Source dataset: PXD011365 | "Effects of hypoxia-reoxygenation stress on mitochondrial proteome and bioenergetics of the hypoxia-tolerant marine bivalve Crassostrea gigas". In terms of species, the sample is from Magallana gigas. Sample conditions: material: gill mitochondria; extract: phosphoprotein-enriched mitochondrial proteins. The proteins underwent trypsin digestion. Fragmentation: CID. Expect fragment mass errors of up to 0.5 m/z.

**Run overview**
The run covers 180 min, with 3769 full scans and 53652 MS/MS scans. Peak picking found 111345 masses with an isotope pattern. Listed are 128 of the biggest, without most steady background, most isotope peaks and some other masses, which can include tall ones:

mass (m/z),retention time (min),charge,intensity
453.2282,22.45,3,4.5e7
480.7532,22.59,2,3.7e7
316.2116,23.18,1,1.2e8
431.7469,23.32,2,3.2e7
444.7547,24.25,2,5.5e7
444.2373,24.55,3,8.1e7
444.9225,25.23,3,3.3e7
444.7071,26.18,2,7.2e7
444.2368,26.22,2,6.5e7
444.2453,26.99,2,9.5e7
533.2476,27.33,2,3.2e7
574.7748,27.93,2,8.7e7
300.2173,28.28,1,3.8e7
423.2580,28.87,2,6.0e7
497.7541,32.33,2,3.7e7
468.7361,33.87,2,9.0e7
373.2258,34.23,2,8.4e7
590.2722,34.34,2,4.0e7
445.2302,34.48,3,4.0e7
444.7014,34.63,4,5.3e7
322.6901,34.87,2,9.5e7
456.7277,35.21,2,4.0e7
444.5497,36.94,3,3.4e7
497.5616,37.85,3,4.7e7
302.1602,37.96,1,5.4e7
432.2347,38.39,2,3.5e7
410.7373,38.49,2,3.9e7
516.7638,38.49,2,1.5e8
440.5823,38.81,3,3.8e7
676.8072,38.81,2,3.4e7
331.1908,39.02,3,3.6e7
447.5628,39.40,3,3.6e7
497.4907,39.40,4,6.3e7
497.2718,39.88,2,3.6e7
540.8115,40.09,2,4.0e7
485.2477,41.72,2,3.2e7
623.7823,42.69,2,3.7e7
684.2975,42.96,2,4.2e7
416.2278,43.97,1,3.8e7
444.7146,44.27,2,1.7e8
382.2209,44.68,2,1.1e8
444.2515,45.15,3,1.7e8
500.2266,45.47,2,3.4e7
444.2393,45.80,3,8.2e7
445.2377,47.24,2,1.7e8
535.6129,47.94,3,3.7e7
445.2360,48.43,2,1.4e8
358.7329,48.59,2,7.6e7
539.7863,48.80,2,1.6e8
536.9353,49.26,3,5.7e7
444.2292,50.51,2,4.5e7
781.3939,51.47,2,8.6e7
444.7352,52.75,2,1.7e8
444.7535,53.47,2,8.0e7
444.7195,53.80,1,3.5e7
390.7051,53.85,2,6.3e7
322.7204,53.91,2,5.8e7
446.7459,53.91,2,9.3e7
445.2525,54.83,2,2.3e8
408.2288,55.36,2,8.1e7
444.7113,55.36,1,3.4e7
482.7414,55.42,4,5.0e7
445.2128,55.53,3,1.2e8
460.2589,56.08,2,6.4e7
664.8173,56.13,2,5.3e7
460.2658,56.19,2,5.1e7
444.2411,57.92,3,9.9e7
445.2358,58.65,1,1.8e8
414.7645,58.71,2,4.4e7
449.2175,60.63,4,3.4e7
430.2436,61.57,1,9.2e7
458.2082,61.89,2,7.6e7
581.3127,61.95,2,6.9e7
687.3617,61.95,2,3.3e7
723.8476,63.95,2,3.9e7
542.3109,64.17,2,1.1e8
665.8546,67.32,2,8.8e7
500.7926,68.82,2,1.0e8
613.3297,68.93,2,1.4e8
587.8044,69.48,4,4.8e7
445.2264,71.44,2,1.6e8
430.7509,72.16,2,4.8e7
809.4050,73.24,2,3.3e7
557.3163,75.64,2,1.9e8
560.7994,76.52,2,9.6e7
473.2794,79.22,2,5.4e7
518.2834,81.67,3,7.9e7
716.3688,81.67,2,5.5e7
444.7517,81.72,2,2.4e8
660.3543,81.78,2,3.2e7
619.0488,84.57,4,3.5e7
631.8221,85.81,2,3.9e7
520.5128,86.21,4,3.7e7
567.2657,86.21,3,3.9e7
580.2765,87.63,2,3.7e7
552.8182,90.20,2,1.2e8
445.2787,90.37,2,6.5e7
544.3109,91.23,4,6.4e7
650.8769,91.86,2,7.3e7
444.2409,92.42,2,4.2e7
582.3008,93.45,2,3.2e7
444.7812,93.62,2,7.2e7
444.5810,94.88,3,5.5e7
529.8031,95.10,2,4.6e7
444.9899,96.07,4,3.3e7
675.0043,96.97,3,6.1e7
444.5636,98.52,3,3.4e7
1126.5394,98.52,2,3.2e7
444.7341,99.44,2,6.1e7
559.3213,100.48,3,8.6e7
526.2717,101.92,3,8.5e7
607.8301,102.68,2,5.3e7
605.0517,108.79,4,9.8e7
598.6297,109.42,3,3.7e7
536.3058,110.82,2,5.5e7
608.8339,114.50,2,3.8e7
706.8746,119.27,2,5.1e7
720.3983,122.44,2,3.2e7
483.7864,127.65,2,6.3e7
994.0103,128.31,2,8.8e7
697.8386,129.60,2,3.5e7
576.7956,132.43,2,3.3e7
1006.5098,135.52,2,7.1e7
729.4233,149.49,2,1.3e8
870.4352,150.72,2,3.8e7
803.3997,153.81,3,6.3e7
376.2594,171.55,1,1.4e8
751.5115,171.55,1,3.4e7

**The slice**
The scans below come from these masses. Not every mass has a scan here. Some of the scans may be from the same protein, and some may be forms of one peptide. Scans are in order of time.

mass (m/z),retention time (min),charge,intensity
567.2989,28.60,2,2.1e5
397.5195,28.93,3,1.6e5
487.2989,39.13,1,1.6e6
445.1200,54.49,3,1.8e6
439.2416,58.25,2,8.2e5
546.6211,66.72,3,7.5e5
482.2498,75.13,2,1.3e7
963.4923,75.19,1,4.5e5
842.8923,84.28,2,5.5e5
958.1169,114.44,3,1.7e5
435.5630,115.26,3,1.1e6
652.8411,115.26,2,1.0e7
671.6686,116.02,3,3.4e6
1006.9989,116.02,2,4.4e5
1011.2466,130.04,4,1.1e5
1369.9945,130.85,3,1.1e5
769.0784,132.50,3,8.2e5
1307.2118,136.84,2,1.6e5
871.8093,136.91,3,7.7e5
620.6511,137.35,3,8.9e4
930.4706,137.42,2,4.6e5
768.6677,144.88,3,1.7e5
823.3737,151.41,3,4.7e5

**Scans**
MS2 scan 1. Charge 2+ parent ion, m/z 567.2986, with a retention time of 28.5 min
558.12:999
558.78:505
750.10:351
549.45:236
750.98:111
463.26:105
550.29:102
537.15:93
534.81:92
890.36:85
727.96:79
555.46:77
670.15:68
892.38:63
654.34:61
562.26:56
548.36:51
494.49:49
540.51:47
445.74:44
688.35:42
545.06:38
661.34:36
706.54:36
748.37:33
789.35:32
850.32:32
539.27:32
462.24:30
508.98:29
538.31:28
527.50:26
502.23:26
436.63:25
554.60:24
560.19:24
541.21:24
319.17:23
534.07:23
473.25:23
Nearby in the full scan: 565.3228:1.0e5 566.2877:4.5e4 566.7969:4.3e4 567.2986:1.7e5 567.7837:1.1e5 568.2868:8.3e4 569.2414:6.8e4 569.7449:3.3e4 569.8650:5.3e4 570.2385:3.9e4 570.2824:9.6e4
Sequence: QIGSSVVSNSR
Certainty: 99%
Ions assigned: 558.12 prec-H2O++; 463.26 y4; 892.38 y9; 654.34 b7-NH3; 562.26 y5; 661.34 y6; 748.37 y7; 473.25 b5

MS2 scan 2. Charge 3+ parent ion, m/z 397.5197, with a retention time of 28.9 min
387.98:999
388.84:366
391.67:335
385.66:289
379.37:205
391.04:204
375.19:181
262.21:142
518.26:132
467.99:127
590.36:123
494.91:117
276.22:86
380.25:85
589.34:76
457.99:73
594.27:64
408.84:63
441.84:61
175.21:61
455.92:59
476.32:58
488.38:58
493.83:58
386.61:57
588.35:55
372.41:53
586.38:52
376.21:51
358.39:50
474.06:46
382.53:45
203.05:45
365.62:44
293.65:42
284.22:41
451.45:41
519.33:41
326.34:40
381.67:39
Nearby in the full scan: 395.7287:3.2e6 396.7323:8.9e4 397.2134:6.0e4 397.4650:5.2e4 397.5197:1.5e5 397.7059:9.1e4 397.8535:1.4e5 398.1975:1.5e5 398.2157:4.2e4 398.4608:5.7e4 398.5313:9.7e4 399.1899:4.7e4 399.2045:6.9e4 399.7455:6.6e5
Sequence: FEHGDETLSR
Certainty: 99%
Ions assigned: 391.67 prec-H2O+++; 375.19 y3; 262.21 y2; 408.84 b7++; 175.21 y1; 476.32 y4; 586.38 b5; 376.21 y3 13C

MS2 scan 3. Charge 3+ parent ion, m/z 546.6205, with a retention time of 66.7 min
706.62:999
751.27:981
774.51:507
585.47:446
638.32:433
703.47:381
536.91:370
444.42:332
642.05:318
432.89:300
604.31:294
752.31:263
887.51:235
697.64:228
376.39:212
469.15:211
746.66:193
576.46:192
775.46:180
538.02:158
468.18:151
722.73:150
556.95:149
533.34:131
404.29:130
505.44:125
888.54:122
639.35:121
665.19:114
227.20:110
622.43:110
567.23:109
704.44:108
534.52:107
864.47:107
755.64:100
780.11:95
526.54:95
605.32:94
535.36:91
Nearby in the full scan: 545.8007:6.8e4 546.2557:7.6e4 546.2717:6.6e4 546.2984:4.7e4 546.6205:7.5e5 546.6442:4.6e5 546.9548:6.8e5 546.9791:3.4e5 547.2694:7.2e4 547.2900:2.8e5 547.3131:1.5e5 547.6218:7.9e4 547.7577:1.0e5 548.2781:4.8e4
Sequence: HGDAGEAIIAVAEKEK
Certainty: 99%
Ions assigned: 751.27 y15++ or b8; 774.51 y7; 638.32 b7; 703.47 y6; 444.42 y8++; 432.89 b9++; 604.31 y5; 887.51 y8; 376.39 b8++; 746.66 b15++; 775.46 y7 13C; 468.18 b10++; 722.73 y14++; 533.34 y4; 404.29 y3; 888.54 y8 13C; 639.35 b7 13C; 665.19 y13++; 567.23 b6; 704.44 y6 13C; 864.47 b9; 605.32 y5 13C

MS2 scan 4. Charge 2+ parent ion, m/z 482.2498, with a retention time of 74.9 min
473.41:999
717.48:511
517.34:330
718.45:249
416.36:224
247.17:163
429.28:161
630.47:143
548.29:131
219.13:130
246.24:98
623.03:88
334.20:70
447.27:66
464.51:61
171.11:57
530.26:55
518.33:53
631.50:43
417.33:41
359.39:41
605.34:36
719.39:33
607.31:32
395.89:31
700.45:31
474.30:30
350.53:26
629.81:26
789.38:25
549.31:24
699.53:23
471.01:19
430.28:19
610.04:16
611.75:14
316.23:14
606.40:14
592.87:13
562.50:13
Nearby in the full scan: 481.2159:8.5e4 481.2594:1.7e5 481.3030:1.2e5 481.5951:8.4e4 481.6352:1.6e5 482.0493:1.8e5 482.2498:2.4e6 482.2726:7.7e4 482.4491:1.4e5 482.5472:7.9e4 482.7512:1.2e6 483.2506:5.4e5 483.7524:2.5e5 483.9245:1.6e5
Sequence: DMSLTGIAR
Certainty: 99%
Ions assigned: 473.41 prec-H2O++; 717.48 y7; 517.34 y5; 718.45 b7; 416.36 y4; 247.17 b2; 429.28 b4-H2O; 630.47 y6; 548.29 b5; 219.13 a2; 246.24 y2; 334.20 b3; 447.27 b4; 530.26 b5-H2O; 518.33 y5 13C; 631.50 y6 13C; 417.33 y4 13C; 605.34 b6; 719.39 b7 13C; 789.38 b8; 549.31 b5 13C; 699.53 y7-H2O; 606.40 b6 13C

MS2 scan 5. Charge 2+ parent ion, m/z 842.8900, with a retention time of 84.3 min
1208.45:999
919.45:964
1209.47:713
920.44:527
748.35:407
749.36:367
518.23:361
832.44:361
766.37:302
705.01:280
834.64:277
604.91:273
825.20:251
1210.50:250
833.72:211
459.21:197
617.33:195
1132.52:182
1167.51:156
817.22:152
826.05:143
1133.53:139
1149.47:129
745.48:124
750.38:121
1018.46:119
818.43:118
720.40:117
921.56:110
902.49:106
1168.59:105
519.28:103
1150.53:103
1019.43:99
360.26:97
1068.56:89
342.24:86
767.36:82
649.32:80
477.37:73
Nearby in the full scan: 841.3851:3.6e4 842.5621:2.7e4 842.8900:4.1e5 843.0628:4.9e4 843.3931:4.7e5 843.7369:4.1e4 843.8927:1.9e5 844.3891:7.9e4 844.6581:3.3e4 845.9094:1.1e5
Sequence: EFFENVSSQVNEQK
Certainty: 99%
Ions assigned: 919.45 y8; 920.44 y8 13C; 748.35 b6-H2O; 518.23 y4; 832.44 y7; 766.37 b6; 705.01 y12++; 833.72 prec-H2O++; 617.33 y5; 1132.52 y10; 1167.51 b10; 1133.53 y10 13C; 1149.47 b10-H2O; 745.48 y6; 1018.46 y9; 902.49 y8-NH3; 1168.59 b10 13C; 519.28 y4 13C; 1068.56 b9; 767.36 b6 13C; 649.32 b5-H2O

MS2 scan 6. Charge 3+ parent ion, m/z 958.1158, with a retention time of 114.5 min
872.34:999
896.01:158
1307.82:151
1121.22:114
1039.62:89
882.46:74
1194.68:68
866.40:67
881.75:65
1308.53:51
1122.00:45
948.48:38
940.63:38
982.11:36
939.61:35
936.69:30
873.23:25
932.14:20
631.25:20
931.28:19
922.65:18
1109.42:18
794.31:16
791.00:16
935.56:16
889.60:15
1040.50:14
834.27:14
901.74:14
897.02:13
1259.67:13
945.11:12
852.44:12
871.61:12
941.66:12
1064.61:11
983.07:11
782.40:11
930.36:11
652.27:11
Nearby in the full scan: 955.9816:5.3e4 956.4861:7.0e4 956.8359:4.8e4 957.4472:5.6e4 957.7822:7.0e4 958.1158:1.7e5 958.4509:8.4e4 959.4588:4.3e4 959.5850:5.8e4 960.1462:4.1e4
Sequence: DAAPEFYDTVPTTGYFYSGANTEVKK isolated at M+1
Certainty: 85%
Next best: anything else (15%)
Ions assigned: 872.34 y23+++; 896.01 y24+++; 1307.82 y23++; 1121.22 y20++; 1039.62 y19++; 1194.68 y21++; 881.75 y16++; 982.11 y18++

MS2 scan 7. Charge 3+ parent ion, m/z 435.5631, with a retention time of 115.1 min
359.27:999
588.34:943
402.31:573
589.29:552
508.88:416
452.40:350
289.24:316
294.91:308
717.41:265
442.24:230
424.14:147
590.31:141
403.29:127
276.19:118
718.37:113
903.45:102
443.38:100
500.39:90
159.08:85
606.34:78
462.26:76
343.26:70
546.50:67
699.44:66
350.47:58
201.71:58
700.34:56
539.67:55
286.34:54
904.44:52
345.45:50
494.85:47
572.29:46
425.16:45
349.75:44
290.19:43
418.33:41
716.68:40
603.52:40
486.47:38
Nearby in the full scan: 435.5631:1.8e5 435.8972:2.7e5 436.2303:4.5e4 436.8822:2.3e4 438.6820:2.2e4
Sequence: VNEVFQWLNR
Certainty: 99%
Ions assigned: 588.34 y4; 402.31 y3; 508.88 b8++; 452.40 b7++; 289.24 y2; 294.91 y4++ or b5++; 717.41 b6; 442.24 b4; 403.29 y3 13C; 718.37 b6 13C; 903.45 b7; 159.08 immonium W; 343.26 b3; 546.50 y8++; 201.71 y3++; 286.34 b5-H2O++; 904.44 b7 13C; 572.29 b5-NH3; 603.52 y9++

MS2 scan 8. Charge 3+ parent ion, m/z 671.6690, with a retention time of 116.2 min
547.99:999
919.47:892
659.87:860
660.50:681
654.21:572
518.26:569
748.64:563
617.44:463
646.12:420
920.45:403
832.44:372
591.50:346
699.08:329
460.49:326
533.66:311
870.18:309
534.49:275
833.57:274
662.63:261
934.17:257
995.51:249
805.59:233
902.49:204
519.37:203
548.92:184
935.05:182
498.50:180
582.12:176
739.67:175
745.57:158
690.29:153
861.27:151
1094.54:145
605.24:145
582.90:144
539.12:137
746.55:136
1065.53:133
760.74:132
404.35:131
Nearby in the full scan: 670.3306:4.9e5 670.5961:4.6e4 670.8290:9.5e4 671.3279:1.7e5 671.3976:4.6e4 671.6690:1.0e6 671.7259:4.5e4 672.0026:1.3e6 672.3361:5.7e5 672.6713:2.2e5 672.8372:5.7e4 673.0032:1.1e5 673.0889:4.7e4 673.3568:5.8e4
Compared with scan 5, this peptide measures about 328.22 Da heavier. Recurring here: scan 5's y4, y5, y7 and y8. Shifted by that mass: that scan's b6 to 1094.54 (b9 here).
Sequence: SLKEFFENVSSQVNEQK
Certainty: 99%
Ions assigned: 547.99 b9++; 919.47 y8; 518.26 y4; 748.64 b13++; 617.44 y5; 920.45 y8 13C; 832.44 y7; 591.50 b10++; 699.08 b12++; 460.49 y8++; 870.18 b15++; 934.17 b16++; 995.51 b8; 805.59 b14++; 519.37 y4 13C; 498.50 b8++; 1094.54 b9; 605.24 y15+++ or b5; 404.35 y3

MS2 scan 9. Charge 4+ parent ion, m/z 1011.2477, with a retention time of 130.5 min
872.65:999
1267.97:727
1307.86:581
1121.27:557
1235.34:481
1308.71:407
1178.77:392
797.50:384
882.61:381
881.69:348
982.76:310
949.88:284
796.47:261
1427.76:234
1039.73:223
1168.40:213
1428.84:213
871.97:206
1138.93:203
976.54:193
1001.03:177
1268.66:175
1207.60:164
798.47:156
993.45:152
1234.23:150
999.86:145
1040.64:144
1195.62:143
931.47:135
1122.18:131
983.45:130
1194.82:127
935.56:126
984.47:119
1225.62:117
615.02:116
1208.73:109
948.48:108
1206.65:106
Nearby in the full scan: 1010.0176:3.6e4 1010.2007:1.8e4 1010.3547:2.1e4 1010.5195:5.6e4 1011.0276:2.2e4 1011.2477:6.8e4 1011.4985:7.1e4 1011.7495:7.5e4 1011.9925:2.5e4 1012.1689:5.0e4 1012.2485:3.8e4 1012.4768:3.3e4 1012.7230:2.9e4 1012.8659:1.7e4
Sequence: LQTGEVVESVKDAAPEFYDTVPTTGYFYSGANTEVKK isolated at M+1
Certainty: 55%
Next best: anything else (45%)
Ions assigned: 1307.86 y23++; 1121.27 y20++; 982.76 b18++; 1427.76 b14; 1039.73 y19++; 1428.84 b14 13C; 1138.93 y31+++; 1268.66 b12-NH3; 931.47 y17++; 1194.82 y21++; 1225.62 y11-H2O

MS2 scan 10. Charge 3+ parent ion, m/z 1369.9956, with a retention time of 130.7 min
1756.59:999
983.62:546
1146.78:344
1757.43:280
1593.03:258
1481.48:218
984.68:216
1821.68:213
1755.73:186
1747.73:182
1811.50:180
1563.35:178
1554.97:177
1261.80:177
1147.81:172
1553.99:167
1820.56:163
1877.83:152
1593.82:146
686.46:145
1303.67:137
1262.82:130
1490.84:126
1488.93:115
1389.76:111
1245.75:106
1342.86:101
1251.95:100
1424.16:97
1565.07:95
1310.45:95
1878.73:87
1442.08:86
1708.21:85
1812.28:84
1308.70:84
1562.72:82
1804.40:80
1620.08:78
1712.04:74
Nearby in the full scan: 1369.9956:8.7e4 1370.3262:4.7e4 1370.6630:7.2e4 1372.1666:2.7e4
Sequence: not identified

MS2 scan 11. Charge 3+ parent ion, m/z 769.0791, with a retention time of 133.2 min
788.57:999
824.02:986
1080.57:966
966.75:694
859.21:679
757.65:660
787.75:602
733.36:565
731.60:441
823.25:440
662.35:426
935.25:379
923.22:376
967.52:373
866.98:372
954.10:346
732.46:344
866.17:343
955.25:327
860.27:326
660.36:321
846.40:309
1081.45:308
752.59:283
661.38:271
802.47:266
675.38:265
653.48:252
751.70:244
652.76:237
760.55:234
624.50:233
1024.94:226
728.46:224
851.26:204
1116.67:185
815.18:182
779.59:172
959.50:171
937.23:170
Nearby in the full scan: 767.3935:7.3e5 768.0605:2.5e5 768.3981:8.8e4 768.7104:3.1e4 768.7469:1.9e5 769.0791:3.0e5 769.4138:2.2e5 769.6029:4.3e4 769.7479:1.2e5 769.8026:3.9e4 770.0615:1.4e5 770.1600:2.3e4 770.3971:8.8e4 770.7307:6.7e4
Sequence: none found

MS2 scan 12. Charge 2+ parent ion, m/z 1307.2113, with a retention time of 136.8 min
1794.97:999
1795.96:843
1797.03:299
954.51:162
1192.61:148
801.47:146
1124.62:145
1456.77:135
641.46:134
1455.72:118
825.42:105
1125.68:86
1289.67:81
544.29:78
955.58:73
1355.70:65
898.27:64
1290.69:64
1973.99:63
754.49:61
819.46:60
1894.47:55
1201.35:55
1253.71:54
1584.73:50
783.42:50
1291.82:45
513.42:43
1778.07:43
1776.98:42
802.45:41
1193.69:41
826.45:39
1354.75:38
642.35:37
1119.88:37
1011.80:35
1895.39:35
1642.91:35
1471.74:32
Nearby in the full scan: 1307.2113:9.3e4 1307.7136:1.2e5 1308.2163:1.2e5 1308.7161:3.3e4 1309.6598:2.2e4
Sequence: VLYIGSSVPLETTEGLEAIQQPLR
Certainty: 99%
Ions assigned: 1794.97 y16; 1795.96 y16 13C; 954.51 y8; 1192.61 y22-H2O++ or y22-NH3++; 801.47 b8-H2O; 1124.62 y10; 641.46 y5; 1455.72 y13; 825.42 y7; 1125.68 y10 13C; 955.58 y8 13C; 898.27 y16++; 754.49 y6; 819.46 b8; 1201.35 y22++; 1253.71 y11; 1584.73 y14; 513.42 y4; 1778.07 y16-H2O 13C; 1776.98 y16-H2O; 826.45 y7 13C; 1354.75 y12; 642.35 y5 13C; 1119.88 y21++; 1642.91 b16-NH3; 1471.74 b14-H2O

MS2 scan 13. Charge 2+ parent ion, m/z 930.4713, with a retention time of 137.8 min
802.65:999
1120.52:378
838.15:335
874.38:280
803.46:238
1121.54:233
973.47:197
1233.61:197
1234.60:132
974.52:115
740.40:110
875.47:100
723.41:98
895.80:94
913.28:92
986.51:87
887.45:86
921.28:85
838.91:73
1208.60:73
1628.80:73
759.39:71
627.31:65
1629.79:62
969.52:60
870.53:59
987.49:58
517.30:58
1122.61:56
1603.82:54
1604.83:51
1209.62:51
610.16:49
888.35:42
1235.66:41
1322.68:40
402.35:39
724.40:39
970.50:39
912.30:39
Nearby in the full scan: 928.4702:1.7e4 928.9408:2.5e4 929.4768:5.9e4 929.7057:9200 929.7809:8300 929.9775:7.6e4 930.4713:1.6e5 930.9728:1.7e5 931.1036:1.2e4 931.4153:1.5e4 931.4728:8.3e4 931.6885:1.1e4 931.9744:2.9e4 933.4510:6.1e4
Sequence: ANAPC(cam)ILFVDEIDAVGR
Certainty: 99%
Ions assigned: 802.65 y14++; 1120.52 y10; 838.15 y15++; 874.38 y8; 1121.54 y10 13C; 973.47 y9; 1233.61 y11; 1234.60 y11 13C; 974.52 y9 13C; 740.40 b7; 875.47 y8 13C; 723.41 b7-NH3; 986.51 b9; 887.45 b8; 921.28 prec-H2O++; 1628.80 b15; 759.39 y7; 627.31 b6; 1629.79 b15 13C; 969.52 b9-NH3; 870.53 b8-NH3; 987.49 b9 13C; 517.30 y5; 1603.82 y14; 1604.83 y14 13C; 610.16 b6-NH3; 888.35 b8 13C; 402.35 y4; 724.40 b7-NH3 13C; 970.50 b9-NH3 13C

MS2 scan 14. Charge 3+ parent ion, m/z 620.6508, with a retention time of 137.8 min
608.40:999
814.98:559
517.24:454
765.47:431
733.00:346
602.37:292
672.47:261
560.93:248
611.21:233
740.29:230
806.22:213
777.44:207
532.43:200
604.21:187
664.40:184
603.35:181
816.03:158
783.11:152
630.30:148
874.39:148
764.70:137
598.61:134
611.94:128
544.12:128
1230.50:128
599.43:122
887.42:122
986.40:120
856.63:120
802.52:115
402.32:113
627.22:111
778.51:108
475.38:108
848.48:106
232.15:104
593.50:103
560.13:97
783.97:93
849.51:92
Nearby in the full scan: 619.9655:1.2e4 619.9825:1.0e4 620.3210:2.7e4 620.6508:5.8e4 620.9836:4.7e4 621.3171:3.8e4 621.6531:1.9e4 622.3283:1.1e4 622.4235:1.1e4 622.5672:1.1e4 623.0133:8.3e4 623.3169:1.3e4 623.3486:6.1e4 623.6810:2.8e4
The same neutral mass as scan 13, in a different charge state and at about the same time. Recurring here: scan 13's b6, b7, b8, b9, y4, y5, y8 and y14++.
Sequence: ANAPC(cam)ILFVDEIDAVGR
Certainty: 99%
Ions assigned: 608.40 y11-H2O++; 814.98 b15++; 517.24 y5; 765.47 b14++; 672.47 b12++; 560.93 y10++; 740.29 b7; 630.30 y6; 874.39 y8; 1230.50 b11; 887.42 b8; 986.40 b9; 802.52 y14++; 402.32 y4; 627.22 b6; 232.15 y2

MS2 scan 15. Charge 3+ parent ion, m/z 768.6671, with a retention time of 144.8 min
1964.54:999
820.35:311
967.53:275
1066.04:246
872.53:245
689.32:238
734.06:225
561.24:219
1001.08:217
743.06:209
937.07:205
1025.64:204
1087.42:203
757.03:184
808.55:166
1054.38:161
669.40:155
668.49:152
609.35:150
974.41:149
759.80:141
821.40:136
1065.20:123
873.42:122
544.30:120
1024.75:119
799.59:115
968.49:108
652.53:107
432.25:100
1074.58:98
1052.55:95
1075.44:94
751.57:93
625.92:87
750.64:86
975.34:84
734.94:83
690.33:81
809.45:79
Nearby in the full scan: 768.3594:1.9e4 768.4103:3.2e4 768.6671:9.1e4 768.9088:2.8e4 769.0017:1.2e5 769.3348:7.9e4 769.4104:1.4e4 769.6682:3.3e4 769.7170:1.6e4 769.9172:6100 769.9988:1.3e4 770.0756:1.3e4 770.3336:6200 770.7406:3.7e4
Sequence: THDADATDFIYSFMQEQER
Certainty: 99%
Ions assigned: 820.35 y6; 967.53 y7 or y16-NH3++; 872.53 b15++; 689.32 y5; 734.06 b13-H2O++; 561.24 y4; 1001.08 b17++; 743.06 b13++; 937.07 b16++; 1087.42 b10; 808.55 b14++; 1054.38 y8; 669.40 b12++; 609.35 y9++; 974.41 b9; 821.40 y6 13C; 544.30 b10++ or y4-NH3; 799.59 b14-H2O++; 432.25 y3; 625.92 b11++; 975.34 b9 13C; 690.33 y5 13C

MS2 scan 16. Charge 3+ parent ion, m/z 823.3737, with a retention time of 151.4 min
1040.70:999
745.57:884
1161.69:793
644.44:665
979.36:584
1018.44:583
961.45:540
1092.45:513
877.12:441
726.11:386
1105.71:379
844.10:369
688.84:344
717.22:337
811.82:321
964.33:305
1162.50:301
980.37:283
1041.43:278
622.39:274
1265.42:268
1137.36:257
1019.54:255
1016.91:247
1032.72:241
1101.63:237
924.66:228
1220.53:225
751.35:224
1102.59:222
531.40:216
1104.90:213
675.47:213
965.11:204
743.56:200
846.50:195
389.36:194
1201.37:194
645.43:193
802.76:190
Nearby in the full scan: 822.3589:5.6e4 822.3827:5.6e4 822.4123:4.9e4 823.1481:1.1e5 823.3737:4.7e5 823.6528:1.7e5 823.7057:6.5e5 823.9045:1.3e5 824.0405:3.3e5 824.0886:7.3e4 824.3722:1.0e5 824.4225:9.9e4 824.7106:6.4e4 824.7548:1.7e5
Sequence: FEDMVEDILQETGDEDNVEIK
Certainty: 99%
Ions assigned: 1040.70 b18++; 745.57 y13++; 1161.69 b20++; 979.36 b8; 1018.44 y9; 961.45 y8; 1092.45 b9; 726.11 b12++; 688.84 y12++; 717.22 y6; 811.82 b14++; 980.37 b8 13C; 1019.54 y9 13C; 1220.53 b10; 751.35 b6; 1104.90 b19++; 675.47 b11++; 846.50 y7; 389.36 y3; 802.76 b14-H2O++

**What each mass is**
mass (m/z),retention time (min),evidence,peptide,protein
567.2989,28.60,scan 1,QIGSSVVSNSR,Low-density lipoprotein receptor-related protein 4 (A0A8W8JX72)
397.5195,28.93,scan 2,FEHGDETLSR,Cytochrome P450 2D28 (K1QM51)
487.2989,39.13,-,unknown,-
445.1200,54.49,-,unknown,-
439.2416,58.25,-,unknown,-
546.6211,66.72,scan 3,HGDAGEAIIAVAEKEK,UspA domain-containing protein (A0A8W8MXG7)
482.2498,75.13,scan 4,DMSLTGIAR,"ATP synthase subunit f, mitochondrial (A0A8W8NDX9)"
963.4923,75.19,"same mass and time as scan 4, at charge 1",DMSLTGIAR,"ATP synthase subunit f, mitochondrial (A0A8W8NDX9)"
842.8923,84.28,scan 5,EFFENVSSQVNEQK,AFG3-like protein 2 (K1PNC7)
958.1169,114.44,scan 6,DAAPEFYDTVPTTGYFYSGANTEVKK isolated at M+1,PID domain-containing protein (A0A8W8K5I0)
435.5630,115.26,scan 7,VNEVFQWLNR,"ATP synthase subunit f, mitochondrial (A0A8W8NDX9)"
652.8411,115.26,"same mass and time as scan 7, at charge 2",VNEVFQWLNR,"ATP synthase subunit f, mitochondrial (A0A8W8NDX9)"
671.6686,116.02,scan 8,SLKEFFENVSSQVNEQK,AFG3-like protein 2 (K1PNC7)
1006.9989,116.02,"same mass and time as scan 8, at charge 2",SLKEFFENVSSQVNEQK,AFG3-like protein 2 (K1PNC7)
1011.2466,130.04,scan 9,LQTGEVVESVKDAAPEFYDTVPTTGYFYSGANTEVKK isolated at M+1 (uncertain),"PID domain-containing protein (A0A8W8K5I0), if the peptide is right"
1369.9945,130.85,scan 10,unknown,-
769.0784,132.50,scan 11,unknown,-
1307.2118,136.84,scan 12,VLYIGSSVPLETTEGLEAIQQPLR,PID domain-containing protein (A0A8W8K5I0)
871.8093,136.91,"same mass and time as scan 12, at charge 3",VLYIGSSVPLETTEGLEAIQQPLR,PID domain-containing protein (A0A8W8K5I0)
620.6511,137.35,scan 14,ANAPC(cam)ILFVDEIDAVGR,AFG3-like protein 2 (K1PNC7)
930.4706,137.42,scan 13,ANAPC(cam)ILFVDEIDAVGR,AFG3-like protein 2 (K1PNC7)
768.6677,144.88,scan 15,THDADATDFIYSFMQEQER,Cytochrome P450 2D28 (K1QM51)
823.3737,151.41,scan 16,FEDMVEDILQETGDEDNVEIK,AFG3-like protein 2 (K1PNC7)

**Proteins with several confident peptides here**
- Scans 2 and 15: 2 peptides of Cytochrome P450 2D28 (CGI_10001636, K1QM51, Magallana gigas). These scans cover residues 114-123 and 182-200 of its 419 residues.
- Scans 4 and 7: 2 peptides of ATP synthase subunit f, mitochondrial (A0A8W8NDX9, Magallana gigas). These scans cover residues 43-52 and 54-62 of its 114 residues.
- Scans 5, 8, 13, 14 and 16: 4 peptides of AFG3-like protein 2 (CGI_10019392, K1PNC7, Magallana gigas). These scans cover residues 127-143, 239-259 and 415-431 of its 834 residues.
- Scans 6 and 12: 2 peptides of PID domain-containing protein (A0A8W8K5I0, Magallana gigas). These scans cover residues 66-89 and 289-314 of its 669 residues. Scan 9 may belong here too.